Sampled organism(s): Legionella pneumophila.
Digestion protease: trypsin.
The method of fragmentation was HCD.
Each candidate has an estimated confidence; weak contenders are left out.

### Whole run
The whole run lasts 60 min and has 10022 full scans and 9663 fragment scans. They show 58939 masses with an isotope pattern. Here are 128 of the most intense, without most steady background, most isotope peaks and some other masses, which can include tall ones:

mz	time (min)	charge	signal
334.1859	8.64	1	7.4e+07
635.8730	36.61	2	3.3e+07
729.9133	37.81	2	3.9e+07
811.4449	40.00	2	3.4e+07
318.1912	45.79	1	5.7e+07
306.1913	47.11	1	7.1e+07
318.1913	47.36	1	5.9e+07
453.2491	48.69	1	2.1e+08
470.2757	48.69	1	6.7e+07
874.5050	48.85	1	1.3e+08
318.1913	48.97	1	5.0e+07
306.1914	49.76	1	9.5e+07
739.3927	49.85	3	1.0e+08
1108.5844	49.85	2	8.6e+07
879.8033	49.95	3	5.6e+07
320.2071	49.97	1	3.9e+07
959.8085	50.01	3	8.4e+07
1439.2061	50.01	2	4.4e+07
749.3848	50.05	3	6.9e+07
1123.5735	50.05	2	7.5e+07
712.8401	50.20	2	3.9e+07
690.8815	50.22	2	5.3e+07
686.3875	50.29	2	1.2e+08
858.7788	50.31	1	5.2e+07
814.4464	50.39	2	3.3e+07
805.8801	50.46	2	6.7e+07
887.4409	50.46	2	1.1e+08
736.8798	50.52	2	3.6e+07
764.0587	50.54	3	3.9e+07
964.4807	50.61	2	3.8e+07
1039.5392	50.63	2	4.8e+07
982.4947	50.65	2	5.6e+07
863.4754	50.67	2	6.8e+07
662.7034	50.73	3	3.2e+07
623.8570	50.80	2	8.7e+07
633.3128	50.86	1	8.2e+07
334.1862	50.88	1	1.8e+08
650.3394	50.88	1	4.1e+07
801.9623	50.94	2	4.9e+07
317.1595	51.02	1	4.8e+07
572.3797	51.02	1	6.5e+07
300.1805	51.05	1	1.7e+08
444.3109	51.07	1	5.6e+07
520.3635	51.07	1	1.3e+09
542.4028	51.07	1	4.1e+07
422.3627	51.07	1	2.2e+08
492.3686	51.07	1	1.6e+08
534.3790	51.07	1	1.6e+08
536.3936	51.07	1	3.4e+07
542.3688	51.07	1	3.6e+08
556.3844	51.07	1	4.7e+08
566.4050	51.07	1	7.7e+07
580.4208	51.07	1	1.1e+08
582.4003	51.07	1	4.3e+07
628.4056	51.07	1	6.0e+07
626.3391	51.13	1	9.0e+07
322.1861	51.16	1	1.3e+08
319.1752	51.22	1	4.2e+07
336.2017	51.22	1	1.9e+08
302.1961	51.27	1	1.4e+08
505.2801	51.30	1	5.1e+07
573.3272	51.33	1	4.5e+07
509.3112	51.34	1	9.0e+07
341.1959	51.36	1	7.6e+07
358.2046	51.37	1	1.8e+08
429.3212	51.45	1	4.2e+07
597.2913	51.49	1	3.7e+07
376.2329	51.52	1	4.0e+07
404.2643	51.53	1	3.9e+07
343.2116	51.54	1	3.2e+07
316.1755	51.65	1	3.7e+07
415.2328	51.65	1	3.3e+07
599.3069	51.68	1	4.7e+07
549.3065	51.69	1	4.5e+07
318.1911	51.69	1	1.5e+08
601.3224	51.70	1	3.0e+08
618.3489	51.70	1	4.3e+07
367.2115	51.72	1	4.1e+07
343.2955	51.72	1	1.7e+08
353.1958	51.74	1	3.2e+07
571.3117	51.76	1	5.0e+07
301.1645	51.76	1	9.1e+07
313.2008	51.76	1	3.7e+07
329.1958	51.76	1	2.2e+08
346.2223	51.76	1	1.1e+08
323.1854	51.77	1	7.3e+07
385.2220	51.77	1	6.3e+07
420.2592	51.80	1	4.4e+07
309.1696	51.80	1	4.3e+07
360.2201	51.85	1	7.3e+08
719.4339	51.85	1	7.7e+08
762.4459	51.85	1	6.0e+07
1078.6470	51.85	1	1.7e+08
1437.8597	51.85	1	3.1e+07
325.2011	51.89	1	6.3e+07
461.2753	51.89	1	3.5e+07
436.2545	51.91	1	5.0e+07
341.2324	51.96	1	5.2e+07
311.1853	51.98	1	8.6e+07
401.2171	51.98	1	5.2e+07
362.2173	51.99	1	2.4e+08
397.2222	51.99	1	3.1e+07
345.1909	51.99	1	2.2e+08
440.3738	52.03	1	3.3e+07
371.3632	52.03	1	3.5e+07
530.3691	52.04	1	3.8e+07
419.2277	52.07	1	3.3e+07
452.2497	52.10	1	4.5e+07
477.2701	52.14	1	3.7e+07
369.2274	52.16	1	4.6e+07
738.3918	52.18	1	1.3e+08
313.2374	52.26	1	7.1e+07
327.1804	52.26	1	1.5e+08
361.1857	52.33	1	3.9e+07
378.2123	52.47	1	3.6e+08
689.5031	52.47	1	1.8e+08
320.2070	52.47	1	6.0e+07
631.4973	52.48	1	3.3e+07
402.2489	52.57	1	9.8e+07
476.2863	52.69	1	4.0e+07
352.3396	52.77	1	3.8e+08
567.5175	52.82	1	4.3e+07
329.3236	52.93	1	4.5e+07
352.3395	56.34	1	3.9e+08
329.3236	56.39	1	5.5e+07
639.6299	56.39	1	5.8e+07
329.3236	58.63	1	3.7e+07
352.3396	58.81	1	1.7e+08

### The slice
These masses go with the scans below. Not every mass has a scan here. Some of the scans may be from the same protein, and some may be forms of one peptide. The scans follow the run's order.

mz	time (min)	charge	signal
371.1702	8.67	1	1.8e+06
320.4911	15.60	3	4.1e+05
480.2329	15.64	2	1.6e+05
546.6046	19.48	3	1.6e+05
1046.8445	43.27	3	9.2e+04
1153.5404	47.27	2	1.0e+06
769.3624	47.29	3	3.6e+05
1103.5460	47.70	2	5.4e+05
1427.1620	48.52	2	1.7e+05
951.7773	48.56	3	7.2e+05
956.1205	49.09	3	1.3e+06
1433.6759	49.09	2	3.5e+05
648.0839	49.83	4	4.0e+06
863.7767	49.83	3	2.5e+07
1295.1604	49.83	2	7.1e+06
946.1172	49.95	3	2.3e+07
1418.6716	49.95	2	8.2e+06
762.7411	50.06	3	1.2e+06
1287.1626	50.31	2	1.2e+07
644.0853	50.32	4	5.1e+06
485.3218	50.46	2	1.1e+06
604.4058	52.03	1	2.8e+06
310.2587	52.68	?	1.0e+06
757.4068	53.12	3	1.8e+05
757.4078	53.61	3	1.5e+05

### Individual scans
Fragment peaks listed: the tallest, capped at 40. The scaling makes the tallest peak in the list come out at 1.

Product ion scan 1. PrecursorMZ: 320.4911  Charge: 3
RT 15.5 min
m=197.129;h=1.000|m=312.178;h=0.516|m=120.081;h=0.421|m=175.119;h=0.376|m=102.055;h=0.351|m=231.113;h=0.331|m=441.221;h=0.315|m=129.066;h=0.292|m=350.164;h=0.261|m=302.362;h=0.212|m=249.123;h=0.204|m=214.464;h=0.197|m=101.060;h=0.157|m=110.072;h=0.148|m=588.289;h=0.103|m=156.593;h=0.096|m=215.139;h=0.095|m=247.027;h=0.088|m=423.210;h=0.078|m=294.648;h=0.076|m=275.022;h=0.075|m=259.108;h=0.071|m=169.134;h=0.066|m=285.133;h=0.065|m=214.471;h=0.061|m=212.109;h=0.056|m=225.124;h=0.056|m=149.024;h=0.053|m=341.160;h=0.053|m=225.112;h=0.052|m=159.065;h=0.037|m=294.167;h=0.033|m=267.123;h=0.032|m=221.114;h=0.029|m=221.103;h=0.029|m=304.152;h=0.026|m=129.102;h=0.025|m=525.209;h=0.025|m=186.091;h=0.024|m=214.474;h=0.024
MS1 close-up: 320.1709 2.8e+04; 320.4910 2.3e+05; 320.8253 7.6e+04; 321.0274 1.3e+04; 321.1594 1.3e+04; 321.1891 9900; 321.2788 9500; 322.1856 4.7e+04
Peak labels: {"102.055": "a1", "110.072": "Imm-H", "120.081": "Imm-F", "156.593": "y2++", "175.119": "y1", "212.109": "y3-H2O++", "215.139": "a2", "221.114": "y3++", "225.124": "b2-H2O", "294.167": "y2-H2O", "294.648": "y4++", "312.178": "y2", "350.164": "y5-H2O++", "423.210": "y3-H2O", "441.221": "y3", "588.289": "y4"}
ID: EIEFEHR
Chance of being right: 0.95
Also possible: none
Protein: Chaperonin GroEL (groEL, Q5ZXP3)

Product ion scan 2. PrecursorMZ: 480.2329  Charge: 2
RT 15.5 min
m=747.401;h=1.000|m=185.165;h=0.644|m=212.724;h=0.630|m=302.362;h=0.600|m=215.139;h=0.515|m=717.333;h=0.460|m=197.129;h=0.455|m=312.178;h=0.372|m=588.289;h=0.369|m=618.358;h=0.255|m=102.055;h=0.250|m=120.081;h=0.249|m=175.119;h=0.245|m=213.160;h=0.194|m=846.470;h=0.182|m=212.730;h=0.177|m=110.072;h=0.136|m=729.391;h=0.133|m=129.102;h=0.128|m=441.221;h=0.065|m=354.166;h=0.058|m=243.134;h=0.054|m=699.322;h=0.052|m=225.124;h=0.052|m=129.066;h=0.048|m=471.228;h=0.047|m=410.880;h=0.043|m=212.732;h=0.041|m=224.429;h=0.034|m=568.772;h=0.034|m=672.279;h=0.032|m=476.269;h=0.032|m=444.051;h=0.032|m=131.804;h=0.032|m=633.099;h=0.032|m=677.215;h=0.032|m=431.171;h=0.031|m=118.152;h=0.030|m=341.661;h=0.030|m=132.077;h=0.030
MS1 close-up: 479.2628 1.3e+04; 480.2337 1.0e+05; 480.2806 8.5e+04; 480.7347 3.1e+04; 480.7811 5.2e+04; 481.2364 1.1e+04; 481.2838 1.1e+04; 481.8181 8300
The same neutral mass as scan 1, in a different charge state and at about the same time. Shared peaks include that scan's y1, y2, y3 and y4.
Peak labels: {"102.055": "a1", "110.072": "Imm-H", "120.081": "Imm-F", "175.119": "y1", "215.139": "a2", "225.124": "b2-H2O", "243.134": "b2", "312.178": "y2", "354.166": "b3-H2O", "441.221": "y3", "471.228": "p-H2O++", "588.289": "y4", "699.322": "y5-H2O", "717.333": "y5"}
ID: EIEFEHR
Chance of being right: 0.99
Also possible: none
Protein: Chaperonin GroEL (groEL, Q5ZXP3)

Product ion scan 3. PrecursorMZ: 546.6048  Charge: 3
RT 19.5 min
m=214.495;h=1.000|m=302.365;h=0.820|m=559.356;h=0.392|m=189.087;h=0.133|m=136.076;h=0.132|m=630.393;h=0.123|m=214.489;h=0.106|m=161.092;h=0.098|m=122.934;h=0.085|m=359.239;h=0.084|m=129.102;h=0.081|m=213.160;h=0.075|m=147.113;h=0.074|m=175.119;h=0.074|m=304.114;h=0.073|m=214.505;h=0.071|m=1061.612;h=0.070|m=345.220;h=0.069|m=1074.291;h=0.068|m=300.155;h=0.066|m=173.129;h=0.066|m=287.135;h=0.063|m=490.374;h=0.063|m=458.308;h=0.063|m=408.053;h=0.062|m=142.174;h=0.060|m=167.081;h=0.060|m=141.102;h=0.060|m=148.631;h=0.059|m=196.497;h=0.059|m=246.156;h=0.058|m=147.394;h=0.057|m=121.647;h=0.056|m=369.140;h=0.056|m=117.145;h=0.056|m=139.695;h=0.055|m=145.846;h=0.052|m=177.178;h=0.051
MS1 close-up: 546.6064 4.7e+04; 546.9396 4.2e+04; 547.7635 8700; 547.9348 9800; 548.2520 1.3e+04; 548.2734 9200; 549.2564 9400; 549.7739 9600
Peak labels: {"161.092": "a2", "175.119": "y1", "189.087": "b2", "246.156": "y2", "304.114": "b3", "359.239": "y3", "458.308": "y4", "559.356": "y5", "630.393": "y6"}
ID: TSDTAGDGTTTATVLAR
Chance of being right: 0.99
Also possible: none
Protein: Chaperonin GroEL (groEL, Q5ZXP3)

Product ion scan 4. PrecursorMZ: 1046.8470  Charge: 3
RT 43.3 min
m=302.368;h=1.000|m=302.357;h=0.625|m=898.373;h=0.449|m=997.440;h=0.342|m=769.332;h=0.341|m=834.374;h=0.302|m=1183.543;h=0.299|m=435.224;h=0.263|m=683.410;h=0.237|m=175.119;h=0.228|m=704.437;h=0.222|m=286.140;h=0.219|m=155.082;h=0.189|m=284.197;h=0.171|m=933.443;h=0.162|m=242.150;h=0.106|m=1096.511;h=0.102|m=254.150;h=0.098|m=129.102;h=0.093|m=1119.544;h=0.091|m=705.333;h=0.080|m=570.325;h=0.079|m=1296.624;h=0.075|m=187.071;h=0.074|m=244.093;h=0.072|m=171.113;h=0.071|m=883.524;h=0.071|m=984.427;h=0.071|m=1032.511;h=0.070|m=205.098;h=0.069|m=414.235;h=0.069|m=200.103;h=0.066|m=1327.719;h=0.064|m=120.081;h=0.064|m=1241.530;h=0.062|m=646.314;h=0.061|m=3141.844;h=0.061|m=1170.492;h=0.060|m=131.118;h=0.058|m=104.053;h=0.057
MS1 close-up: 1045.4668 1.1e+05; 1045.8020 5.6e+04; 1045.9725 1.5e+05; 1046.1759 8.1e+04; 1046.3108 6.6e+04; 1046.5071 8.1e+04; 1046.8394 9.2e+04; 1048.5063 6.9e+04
Peak labels: {"104.053": "Imm-M", "120.081": "Imm-F", "129.102": "a2", "175.119": "y1", "286.140": "internal EGV", "414.235": "b4", "570.325": "b6", "683.410": "b7", "705.333": "y6-CH4SO", "769.332": "y6", "834.374": "y7-CH4SO", "883.524": "b9", "898.373": "y7", "933.443": "y8-CH4SO", "997.440": "y8", "1032.511": "y9-CH4SO", "1096.511": "y9", "1119.544": "y10-CH4SO", "1183.543": "y10", "1296.624": "y11"}
ID: VGKEGVITVEDGNGLENELSVVEGM(+15.99)QFDR via the M+2 peak
Chance of being right: 0.85
Also possible: none
Protein: Chaperonin GroEL (groEL, Q5ZXP3)

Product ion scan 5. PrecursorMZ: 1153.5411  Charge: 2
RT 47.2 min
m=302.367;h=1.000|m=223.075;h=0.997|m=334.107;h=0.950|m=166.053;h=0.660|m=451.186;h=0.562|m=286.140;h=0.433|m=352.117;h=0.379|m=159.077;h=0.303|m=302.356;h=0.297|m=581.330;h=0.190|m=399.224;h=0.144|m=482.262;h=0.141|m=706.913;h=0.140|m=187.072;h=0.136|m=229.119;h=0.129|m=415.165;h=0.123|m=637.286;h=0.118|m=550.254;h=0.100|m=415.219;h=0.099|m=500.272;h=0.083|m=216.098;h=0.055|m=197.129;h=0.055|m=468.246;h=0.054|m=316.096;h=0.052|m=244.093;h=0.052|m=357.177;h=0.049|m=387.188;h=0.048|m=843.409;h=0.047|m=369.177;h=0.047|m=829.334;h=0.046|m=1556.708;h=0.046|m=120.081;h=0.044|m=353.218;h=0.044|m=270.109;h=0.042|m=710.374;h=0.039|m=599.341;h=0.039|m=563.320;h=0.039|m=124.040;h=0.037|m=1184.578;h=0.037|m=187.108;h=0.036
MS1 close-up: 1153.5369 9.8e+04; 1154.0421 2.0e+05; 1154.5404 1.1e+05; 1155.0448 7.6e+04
Peak labels: {"159.077": "a2", "166.053": "y1", "187.072": "b2", "187.108": "internal SV", "216.098": "internal EN-CO", "223.075": "y2", "229.119": "internal VE", "244.093": "internal EN", "286.140": "b3", "334.107": "y3-H2O", "352.117": "y3", "357.177": "internal LEN", "387.188": "y4-CH4SO", "399.224": "b4", "415.219": "internal SVVE", "451.186": "y4", "482.262": "b5-H2O", "500.272": "b5", "550.254": "y5", "581.330": "b6-H2O", "599.341": "b6", "637.286": "y6", "710.374": "b7-H2O", "843.409": "b8", "1184.578": "b12", "1556.708": "b15"}
ID: EGVITVEDGNGLENELSVVEGM(+15.99)
Chance of being right: 0.99
Also possible: none
Protein: Chaperonin GroEL (groEL, Q5ZXP3)

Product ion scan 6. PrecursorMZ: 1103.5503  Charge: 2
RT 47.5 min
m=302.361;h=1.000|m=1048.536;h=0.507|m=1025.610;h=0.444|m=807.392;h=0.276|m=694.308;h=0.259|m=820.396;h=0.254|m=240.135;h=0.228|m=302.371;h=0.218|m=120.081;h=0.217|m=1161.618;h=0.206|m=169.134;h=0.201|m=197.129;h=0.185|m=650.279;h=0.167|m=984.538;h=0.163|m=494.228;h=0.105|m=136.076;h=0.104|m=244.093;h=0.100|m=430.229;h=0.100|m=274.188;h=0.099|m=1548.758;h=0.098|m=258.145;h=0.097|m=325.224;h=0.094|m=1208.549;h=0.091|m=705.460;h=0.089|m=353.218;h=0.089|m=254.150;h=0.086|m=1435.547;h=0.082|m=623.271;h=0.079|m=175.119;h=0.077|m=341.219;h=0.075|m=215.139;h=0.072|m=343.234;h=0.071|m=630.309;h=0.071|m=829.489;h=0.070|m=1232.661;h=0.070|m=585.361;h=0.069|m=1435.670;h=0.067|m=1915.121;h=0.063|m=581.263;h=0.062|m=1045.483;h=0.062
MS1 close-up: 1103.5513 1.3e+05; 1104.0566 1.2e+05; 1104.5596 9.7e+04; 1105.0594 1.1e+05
Peak labels: {"240.135": "b3-H2O", "258.145": "b3", "353.218": "b4-H2O", "430.229": "y4-CH4SO", "494.228": "y4", "623.271": "y5", "630.309": "y6-CH4SO", "694.308": "y6", "807.392": "y7", "984.538": "y10-CH4SO", "1045.483": "b11", "1048.536": "y10", "1161.618": "y11", "1232.661": "y12"}
ID: VGTISANSDEAIGAIIAEAM(+15.99)EK
Chance of being right: 0.90
Also possible: none
Protein: Chaperonin GroEL (groEL, Q5ZXP3)

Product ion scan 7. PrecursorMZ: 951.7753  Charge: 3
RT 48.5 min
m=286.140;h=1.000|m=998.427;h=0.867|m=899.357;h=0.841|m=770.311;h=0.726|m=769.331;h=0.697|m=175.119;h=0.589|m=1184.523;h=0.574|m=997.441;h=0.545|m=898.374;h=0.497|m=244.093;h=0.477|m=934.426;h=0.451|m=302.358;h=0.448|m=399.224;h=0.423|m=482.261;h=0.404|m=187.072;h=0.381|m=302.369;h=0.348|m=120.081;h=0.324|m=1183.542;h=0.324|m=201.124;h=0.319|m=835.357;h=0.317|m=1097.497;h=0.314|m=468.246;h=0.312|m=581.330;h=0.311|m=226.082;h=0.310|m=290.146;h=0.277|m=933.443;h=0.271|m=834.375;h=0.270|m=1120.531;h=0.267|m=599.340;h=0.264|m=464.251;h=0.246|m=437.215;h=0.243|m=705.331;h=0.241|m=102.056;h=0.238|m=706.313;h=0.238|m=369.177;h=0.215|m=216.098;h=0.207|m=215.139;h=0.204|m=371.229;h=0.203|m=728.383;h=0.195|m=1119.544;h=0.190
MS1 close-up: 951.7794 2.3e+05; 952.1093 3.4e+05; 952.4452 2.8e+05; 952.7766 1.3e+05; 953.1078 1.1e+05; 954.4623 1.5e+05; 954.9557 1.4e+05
Against scan 5, the neutral mass is about 547.24 Da heavier. Recurring here: scan 5's b2, b3, b4 and b6. Shifted by that mass: scan 5's y2 to 770.311 (y6 here), y3 to 899.357 (y7 here), y4 to 998.427 (y8 here), y5 to 1097.497 (y9 here), y6 to 1184.523 (y10 here).
Peak labels: {"102.056": "a1", "120.081": "Imm-F", "175.119": "y1", "187.072": "b2", "201.124": "internal TV", "215.139": "internal IT", "216.098": "internal EN-CO", "226.082": "internal EN-H2O", "244.093": "internal EN", "286.140": "b3", "290.146": "y2", "371.229": "a4", "399.224": "b4", "437.215": "y3", "482.261": "b5-H2O", "581.330": "b6-H2O", "599.340": "b6", "706.313": "y6-CH4SO", "728.383": "b7", "770.311": "y6", "835.357": "y7-CH4SO", "899.357": "y7", "934.426": "y8-CH4SO", "997.441": "b10-NH3", "998.427": "y8", "1097.497": "y9", "1120.531": "y10-CH4SO", "1184.523": "y10"}
ID: EGVITVEDGNGLENELSVVEGM(+15.99)Q(+0.98)FDR
Chance of being right: 0.85
Also possible: EGVITVEDGN(+0.98)GLENELSVVEGM(+15.99)QFDR (prob. 0.05)
Too few site-determining ions to place the modification firmly.
Protein: Chaperonin GroEL (groEL, Q5ZXP3)

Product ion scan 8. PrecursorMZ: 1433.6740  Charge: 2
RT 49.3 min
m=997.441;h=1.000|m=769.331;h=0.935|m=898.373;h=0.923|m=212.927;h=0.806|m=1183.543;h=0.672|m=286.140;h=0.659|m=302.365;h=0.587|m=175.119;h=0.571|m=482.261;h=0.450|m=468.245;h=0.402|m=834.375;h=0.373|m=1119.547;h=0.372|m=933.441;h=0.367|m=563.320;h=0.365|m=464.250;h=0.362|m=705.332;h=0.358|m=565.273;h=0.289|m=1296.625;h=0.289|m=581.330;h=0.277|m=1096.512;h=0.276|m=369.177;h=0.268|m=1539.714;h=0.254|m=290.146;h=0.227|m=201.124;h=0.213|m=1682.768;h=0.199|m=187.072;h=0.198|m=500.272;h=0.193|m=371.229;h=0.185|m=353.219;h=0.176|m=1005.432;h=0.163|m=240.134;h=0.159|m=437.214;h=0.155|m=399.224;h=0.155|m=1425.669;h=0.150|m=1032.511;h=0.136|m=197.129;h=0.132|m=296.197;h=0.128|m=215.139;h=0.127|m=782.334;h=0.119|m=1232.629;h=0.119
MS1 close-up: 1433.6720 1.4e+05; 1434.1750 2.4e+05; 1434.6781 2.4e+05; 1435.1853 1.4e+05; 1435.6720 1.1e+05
Compared with scan 7, the neutral mass is about 13.03 Da heavier. Shared peaks include that scan's b2, b3, b4, y1, y2 and y3.
Peak labels: {"175.119": "y1", "187.072": "b2", "197.129": "internal IT-H2O", "201.124": "internal TV", "215.139": "internal IT", "286.140": "b3", "290.146": "y2", "371.229": "a4", "399.224": "b4", "437.214": "y3", "482.261": "b5-H2O", "500.272": "b5", "565.273": "y4", "581.330": "b6-H2O", "705.332": "y6-CH4SO", "769.331": "y6", "834.375": "y7-CH4SO", "898.373": "y7", "933.441": "y8-CH4SO", "997.441": "y8", "1032.511": "y9-CH4SO", "1096.512": "y9", "1119.547": "y10-CH4SO", "1183.543": "y10", "1232.629": "y11-CH4SO", "1296.625": "y11", "1425.669": "y12", "1539.714": "y13", "1682.768": "y14"}
ID: EGVITVEDGNGLE(+14.02)NELSVVEGM(+15.99)QFDR
Chance of being right: 0.85
Also possible: none
Protein: Chaperonin GroEL (groEL, Q5ZXP3)

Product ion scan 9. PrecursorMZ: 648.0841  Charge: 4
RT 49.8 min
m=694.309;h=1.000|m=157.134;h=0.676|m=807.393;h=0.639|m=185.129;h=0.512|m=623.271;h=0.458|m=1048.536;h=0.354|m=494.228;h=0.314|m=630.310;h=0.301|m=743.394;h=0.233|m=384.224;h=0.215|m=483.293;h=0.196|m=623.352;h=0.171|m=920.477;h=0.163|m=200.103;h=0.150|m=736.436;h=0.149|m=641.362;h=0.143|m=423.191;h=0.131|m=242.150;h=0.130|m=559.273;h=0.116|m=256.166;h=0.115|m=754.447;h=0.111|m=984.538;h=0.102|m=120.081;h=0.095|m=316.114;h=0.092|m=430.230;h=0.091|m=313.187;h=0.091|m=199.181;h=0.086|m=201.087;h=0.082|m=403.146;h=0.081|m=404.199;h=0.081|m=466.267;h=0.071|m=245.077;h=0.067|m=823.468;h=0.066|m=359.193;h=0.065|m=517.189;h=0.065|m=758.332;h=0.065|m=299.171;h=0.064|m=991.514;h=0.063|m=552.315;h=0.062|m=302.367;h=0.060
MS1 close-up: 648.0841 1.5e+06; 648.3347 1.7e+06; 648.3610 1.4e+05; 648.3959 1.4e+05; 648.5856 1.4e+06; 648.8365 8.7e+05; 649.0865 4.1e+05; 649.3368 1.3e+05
Against scan 6, the neutral mass is about 383.22 Da heavier. The peaks in common include scan 6's y4, y5, y6, y7 and y10. Shifted by that mass: that scan's b3 to 641.362 (b7 here).
Peak labels: {"157.134": "a2", "185.129": "b2", "200.103": "internal AQ", "201.087": "internal EA", "242.150": "internal AIG", "245.077": "internal DE", "256.166": "b3", "299.171": "internal AQV", "313.187": "internal IAQ", "316.114": "internal DEA", "359.193": "y3-CH4SO", "384.224": "b4", "403.146": "internal SDEA", "404.199": "y7++", "423.191": "y3", "430.230": "y4-CH4SO", "466.267": "b5-NH3", "483.293": "b5", "494.228": "y4", "559.273": "y5-CH4SO", "623.271": "y5", "623.352": "b7-H2O", "630.310": "y6-CH4SO", "641.362": "b7", "694.309": "y6", "736.436": "b8-H2O", "743.394": "y7-CH4SO", "754.447": "b8", "807.393": "y7", "823.468": "b9-H2O", "920.477": "y8", "984.538": "y10-CH4SO", "991.514": "y9", "1048.536": "y10"}
ID: AIAQVGTISANSDEAIGAIIAEAM(+15.99)EK
Chance of being right: 0.99
Also possible: none
Protein: Chaperonin GroEL (groEL, Q5ZXP3)

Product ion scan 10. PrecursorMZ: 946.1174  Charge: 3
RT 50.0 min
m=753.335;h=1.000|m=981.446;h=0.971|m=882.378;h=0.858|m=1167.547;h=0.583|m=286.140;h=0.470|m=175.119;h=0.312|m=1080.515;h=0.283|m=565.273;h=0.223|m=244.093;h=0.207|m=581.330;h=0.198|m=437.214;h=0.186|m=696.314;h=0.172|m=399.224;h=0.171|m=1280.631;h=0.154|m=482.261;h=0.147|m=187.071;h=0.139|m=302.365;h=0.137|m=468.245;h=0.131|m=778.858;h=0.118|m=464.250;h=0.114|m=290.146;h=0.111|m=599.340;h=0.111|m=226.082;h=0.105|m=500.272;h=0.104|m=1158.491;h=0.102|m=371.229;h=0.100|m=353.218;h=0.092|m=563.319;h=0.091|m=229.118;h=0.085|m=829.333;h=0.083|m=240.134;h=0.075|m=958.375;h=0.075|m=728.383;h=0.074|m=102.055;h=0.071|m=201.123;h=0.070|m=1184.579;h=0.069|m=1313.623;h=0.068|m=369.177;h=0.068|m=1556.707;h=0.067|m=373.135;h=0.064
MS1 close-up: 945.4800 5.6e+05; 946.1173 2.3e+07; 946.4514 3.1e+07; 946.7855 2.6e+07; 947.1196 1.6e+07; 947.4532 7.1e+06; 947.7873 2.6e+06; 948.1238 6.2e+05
Relative to scan 7, this peptide measures about 16.97 Da lighter. Recurring here: that scan's b2, b3, b4, b6, b7, y1, y2 and y3. Moved by the same mass: that scan's y6 to 753.335, y7 to 882.378, y8 to 981.446, y9 to 1080.515, y10 to 1167.547.
Peak labels: {"102.055": "a1", "175.119": "y1", "187.071": "b2", "201.123": "internal TV", "226.082": "internal EN-H2O", "229.118": "internal VE", "244.093": "internal EN", "286.140": "b3", "290.146": "y2", "371.229": "a4", "373.135": "internal ENE", "399.224": "b4", "437.214": "y3", "482.261": "b5-H2O", "500.272": "b5", "565.273": "y4", "581.330": "b6-H2O", "599.340": "b6", "696.314": "y5", "728.383": "b7", "753.335": "y6", "882.378": "y7", "981.446": "y8", "1080.515": "y9", "1167.547": "y10", "1184.579": "b12", "1280.631": "y11", "1313.623": "b13", "1556.707": "b15"}
ID: EGVITVEDGNGLENELSVVEGMQFDR
Chance of being right: 0.98
Also possible: none
Protein: Chaperonin GroEL (groEL, Q5ZXP3)

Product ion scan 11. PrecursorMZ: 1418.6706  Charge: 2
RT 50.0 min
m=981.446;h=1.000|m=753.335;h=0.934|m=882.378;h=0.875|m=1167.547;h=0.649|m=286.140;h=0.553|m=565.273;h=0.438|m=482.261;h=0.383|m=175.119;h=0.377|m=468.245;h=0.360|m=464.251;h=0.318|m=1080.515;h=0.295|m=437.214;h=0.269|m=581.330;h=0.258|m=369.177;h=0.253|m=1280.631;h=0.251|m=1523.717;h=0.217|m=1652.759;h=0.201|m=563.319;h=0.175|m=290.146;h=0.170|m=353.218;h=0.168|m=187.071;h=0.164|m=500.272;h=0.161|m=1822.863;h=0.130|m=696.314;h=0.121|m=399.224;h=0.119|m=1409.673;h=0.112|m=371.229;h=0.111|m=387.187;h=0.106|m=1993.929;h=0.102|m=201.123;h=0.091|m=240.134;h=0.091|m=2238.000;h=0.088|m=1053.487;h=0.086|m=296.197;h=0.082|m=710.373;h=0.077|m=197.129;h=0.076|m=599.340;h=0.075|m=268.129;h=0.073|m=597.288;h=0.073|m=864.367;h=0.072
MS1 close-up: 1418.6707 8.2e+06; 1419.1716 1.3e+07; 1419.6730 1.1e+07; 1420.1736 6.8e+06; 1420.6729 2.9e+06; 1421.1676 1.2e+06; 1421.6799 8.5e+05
The same neutral mass as scan 10, at another charge and at about the same time. The peaks in common include scan 10's y4, y5, y6, y7, y8, y9, y10 and y11.
Peak labels: {"175.119": "y1", "187.071": "b2", "201.123": "internal TV", "268.129": "b3-H2O", "286.140": "b3", "290.146": "y2", "371.229": "a4", "399.224": "b4", "437.214": "y3", "482.261": "b5-H2O", "500.272": "b5", "565.273": "y4", "581.330": "b6-H2O", "599.340": "b6", "696.314": "y5", "710.373": "b7-H2O", "753.335": "y6", "864.367": "y7-H2O", "882.378": "y7", "981.446": "y8", "1053.487": "b11-H2O", "1080.515": "y9", "1167.547": "y10", "1280.631": "y11", "1409.673": "y12", "1523.717": "y13", "1652.759": "y14", "1822.863": "y16", "1993.929": "y18", "2238.000": "y20"}
ID: EGVITVEDGNGLENELSVVEGMQFDR
Chance of being right: 0.99
Also possible: none
Protein: Chaperonin GroEL (groEL, Q5ZXP3)

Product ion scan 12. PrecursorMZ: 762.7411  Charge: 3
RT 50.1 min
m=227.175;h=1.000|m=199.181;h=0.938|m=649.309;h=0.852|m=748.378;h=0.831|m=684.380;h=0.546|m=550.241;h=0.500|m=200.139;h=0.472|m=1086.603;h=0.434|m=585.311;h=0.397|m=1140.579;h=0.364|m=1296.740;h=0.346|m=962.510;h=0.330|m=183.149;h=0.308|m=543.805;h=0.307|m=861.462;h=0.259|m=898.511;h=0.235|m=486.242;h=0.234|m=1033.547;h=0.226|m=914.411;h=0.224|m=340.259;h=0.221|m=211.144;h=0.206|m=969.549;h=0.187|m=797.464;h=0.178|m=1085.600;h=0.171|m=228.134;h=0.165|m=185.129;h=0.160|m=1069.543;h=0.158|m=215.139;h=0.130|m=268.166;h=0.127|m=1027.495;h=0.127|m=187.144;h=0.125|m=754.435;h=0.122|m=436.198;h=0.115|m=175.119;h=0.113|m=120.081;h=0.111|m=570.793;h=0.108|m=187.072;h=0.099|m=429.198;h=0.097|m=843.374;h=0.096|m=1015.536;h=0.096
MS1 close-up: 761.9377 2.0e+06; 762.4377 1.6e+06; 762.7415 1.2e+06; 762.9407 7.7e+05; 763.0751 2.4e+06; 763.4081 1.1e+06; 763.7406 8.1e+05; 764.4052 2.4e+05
Peak labels: {"175.119": "y1", "185.129": "internal IA", "187.072": "internal EG", "187.144": "internal TL-CO", "199.181": "a2", "215.139": "internal TL", "227.175": "b2", "340.259": "b3", "429.198": "internal IAED", "436.198": "y3", "486.242": "y4-CH4SO", "550.241": "y4", "585.311": "y5-CH4SO", "649.309": "y5", "684.380": "y6-CH4SO", "748.378": "y6", "754.435": "b7", "797.464": "y7-CH4SO", "861.462": "y7", "898.511": "y8-CH4SO", "962.510": "y8", "969.549": "y9-CH4SO", "1015.536": "y9-H2O", "1033.547": "y9", "1069.543": "b10", "1140.579": "b11"}
ID: LIIAEDVEGEALATLVVNNM(+15.99)R
Chance of being right: 0.99
Also possible: none
Protein: Chaperonin GroEL (groEL, Q5ZXP3)

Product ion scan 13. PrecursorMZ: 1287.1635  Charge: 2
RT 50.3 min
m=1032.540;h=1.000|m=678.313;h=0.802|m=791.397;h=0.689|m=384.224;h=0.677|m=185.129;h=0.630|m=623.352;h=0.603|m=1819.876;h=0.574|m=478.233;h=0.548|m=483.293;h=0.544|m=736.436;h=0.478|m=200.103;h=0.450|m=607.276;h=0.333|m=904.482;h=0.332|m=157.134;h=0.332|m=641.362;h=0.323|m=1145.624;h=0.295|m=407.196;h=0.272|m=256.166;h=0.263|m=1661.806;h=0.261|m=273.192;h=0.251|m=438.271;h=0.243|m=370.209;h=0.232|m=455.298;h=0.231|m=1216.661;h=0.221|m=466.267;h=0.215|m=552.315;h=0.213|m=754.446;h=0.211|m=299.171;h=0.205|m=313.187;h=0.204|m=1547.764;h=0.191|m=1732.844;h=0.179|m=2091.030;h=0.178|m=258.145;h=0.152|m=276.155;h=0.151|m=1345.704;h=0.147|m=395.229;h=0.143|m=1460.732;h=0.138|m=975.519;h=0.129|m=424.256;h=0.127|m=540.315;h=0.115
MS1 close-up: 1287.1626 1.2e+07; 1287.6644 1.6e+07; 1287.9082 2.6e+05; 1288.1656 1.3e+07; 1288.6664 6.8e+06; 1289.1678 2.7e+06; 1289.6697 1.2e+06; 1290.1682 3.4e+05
Compared with scan 9, the neutral mass is about 15.99 Da lighter. Recurring here: that scan's b2, b3, b4, b5, b7 and b8. Moved by the same mass: that scan's y3 to 407.196, y4 to 478.233, y5 to 607.276, y6 to 678.313, y7 to 791.397.
Peak labels: {"157.134": "a2", "185.129": "b2", "200.103": "internal AQ", "256.166": "b3", "258.145": "y2-H2O", "276.155": "y2", "299.171": "internal AQV", "313.187": "internal IAQ", "384.224": "b4", "407.196": "y3", "455.298": "a5", "466.267": "b5-NH3", "478.233": "y4", "483.293": "b5", "540.315": "b6", "607.276": "y5", "623.352": "b7-H2O", "641.362": "b7", "678.313": "y6", "736.436": "b8-H2O", "754.446": "b8", "791.397": "y7", "904.482": "y8", "975.519": "y9", "1032.540": "y10", "1145.624": "y11", "1216.661": "y12", "1345.704": "y13", "1460.732": "y14", "1547.764": "y15", "1661.806": "y16", "1732.844": "y17", "1819.876": "y18", "2091.030": "y21"}
ID: AIAQVGTISANSDEAIGAIIAEAMEK
Chance of being right: 0.99
Also possible: none
Protein: Chaperonin GroEL (groEL, Q5ZXP3)

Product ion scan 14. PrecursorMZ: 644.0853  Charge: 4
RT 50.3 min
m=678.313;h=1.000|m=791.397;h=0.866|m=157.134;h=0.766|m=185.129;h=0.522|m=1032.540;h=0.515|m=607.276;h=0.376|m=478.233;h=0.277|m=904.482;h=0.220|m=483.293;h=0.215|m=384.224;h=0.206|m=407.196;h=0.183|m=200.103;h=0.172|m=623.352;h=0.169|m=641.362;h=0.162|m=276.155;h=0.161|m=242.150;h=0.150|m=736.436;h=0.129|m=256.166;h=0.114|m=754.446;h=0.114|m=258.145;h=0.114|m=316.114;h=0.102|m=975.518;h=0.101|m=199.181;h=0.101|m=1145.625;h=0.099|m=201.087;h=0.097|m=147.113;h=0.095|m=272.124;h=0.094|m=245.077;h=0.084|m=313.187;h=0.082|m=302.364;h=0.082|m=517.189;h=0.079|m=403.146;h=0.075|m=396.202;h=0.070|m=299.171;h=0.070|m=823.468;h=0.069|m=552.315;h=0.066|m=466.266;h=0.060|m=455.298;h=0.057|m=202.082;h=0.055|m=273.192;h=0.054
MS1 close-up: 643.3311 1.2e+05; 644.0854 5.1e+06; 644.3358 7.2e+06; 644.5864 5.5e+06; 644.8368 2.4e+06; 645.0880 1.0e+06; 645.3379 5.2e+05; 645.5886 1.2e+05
The same neutral mass as scan 13, at another charge and at about the same time. The peaks in common include scan 13's y4, y5, y6, y7, y8, y9, y10 and y11.
Peak labels: {"147.113": "y1", "157.134": "a2", "185.129": "b2", "200.103": "internal AQ", "201.087": "internal EA", "202.082": "internal NS", "242.150": "internal AIG", "245.077": "internal DE", "256.166": "b3", "258.145": "y2-H2O", "272.124": "internal AEA", "276.155": "y2", "299.171": "internal AQV", "313.187": "internal IAQ", "316.114": "internal DEA", "384.224": "b4", "396.202": "y7++", "403.146": "internal SDEA", "407.196": "y3", "455.298": "a5", "466.266": "b5-NH3", "478.233": "y4", "483.293": "b5", "607.276": "y5", "623.352": "b7-H2O", "641.362": "b7", "678.313": "y6", "736.436": "b8-H2O", "754.446": "b8", "791.397": "y7", "823.468": "b9-H2O", "904.482": "y8", "975.518": "y9", "1032.540": "y10", "1145.625": "y11"}
ID: AIAQVGTISANSDEAIGAIIAEAMEK
Chance of being right: 0.99
Also possible: none
Protein: Chaperonin GroEL (groEL, Q5ZXP3)

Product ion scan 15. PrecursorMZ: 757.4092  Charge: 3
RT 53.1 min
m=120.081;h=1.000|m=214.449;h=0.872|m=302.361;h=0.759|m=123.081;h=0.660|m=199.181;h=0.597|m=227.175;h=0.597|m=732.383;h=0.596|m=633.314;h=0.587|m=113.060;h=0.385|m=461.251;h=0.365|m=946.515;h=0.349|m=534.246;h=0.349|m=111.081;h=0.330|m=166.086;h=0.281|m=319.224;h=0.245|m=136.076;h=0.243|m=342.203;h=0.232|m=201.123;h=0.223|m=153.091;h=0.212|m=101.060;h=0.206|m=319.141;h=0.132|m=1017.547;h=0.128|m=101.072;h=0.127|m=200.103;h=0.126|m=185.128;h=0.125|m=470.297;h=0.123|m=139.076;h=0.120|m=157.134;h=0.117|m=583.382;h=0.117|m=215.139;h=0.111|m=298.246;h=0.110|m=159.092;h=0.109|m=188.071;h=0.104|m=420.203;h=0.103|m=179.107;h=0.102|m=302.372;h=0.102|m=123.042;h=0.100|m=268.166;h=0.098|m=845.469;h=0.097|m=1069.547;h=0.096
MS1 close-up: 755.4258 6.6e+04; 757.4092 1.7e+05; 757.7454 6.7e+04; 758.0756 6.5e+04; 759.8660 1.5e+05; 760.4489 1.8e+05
Relative to scan 12, this peptide measures about 16.00 Da lighter. The peaks in common include that scan's b2 and b10. Shifted by that mass: that scan's y3 to 420.203, y4 to 534.246, y5 to 633.314, y6 to 732.383, y7 to 845.469.
Peak labels: {"199.181": "a2", "227.175": "b2", "420.203": "y3", "534.246": "y4", "633.314": "y5", "732.383": "y6", "845.469": "y7", "946.515": "y8", "1017.547": "y9", "1069.547": "b10"}
ID: LIIAEDVEGEALATLVVNNMR
Chance of being right: 0.90
Also possible: none
Protein: Chaperonin GroEL (groEL, Q5ZXP3)

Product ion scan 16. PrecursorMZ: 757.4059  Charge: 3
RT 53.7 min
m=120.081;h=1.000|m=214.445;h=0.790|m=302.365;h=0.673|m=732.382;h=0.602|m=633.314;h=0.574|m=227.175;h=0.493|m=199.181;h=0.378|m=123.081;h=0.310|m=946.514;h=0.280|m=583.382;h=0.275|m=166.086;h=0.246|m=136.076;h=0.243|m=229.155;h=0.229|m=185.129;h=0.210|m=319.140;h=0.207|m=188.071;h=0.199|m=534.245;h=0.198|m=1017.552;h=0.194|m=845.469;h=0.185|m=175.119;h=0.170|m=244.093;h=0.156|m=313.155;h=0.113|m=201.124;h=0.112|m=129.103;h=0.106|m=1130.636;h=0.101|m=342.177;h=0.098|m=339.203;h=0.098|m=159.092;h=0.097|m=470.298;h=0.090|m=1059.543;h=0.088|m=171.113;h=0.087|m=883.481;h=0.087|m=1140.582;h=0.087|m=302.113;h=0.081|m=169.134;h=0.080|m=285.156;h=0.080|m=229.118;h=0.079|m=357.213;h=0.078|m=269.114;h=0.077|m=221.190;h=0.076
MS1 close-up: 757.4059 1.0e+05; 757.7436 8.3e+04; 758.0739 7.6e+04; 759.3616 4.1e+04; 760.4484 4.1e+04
Same precursor as scan 15. Recurring here: scan 15's b2, y4, y5, y6, y7, y8 and y9.
Peak labels: {"175.119": "y1", "199.181": "a2", "227.175": "b2", "357.213": "internal ALAT", "534.245": "y4", "633.314": "y5", "732.382": "y6", "845.469": "y7", "883.481": "b8", "946.514": "y8", "1017.552": "y9", "1130.636": "y10", "1140.582": "b11"}
ID: LIIAEDVEGEALATLVVNNMR
Chance of being right: 0.99
Also possible: none
Protein: Chaperonin GroEL (groEL, Q5ZXP3)

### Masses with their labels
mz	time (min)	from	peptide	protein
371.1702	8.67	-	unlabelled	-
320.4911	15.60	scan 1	EIEFEHR	groEL
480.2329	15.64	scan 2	EIEFEHR	groEL
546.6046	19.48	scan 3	TSDTAGDGTTTATVLAR	groEL
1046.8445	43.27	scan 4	VGKEGVITVEDGNGLENELSVVEGM(+15.99)QFDR via the M+2 peak	groEL
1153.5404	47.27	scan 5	EGVITVEDGNGLENELSVVEGM(+15.99)	groEL
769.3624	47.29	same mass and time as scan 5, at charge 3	EGVITVEDGNGLENELSVVEGM(+15.99)	groEL
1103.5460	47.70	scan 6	VGTISANSDEAIGAIIAEAM(+15.99)EK	groEL
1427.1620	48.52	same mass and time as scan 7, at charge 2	EGVITVEDGNGLENELSVVEGM(+15.99)Q(+0.98)FDR (site uncertain)	groEL
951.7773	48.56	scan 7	EGVITVEDGNGLENELSVVEGM(+15.99)Q(+0.98)FDR (site uncertain)	groEL
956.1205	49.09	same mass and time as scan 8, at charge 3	EGVITVEDGNGLE(+14.02)NELSVVEGM(+15.99)QFDR	groEL
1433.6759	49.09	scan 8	EGVITVEDGNGLE(+14.02)NELSVVEGM(+15.99)QFDR	groEL
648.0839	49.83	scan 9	AIAQVGTISANSDEAIGAIIAEAM(+15.99)EK	groEL
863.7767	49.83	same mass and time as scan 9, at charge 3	AIAQVGTISANSDEAIGAIIAEAM(+15.99)EK	groEL
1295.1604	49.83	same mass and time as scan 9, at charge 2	AIAQVGTISANSDEAIGAIIAEAM(+15.99)EK	groEL
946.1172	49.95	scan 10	EGVITVEDGNGLENELSVVEGMQFDR	groEL
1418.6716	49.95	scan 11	EGVITVEDGNGLENELSVVEGMQFDR	groEL
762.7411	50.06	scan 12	LIIAEDVEGEALATLVVNNM(+15.99)R	groEL
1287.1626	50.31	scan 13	AIAQVGTISANSDEAIGAIIAEAMEK	groEL
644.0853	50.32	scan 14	AIAQVGTISANSDEAIGAIIAEAMEK	groEL
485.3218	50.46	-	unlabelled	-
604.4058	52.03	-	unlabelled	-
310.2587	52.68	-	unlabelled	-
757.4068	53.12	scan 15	LIIAEDVEGEALATLVVNNMR	groEL
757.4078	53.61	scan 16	LIIAEDVEGEALATLVVNNMR	groEL

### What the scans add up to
- Scans 1, 2, 3, 4, 5, 6, 7, 8, 9, 10, 11, 12, 13, 14, 15 and 16: 8 peptides of Chaperonin GroEL (groEL, Q5ZXP3). These scans cover residues 58-64, 80-96, 142-196 and 247-267 of its 548 residues.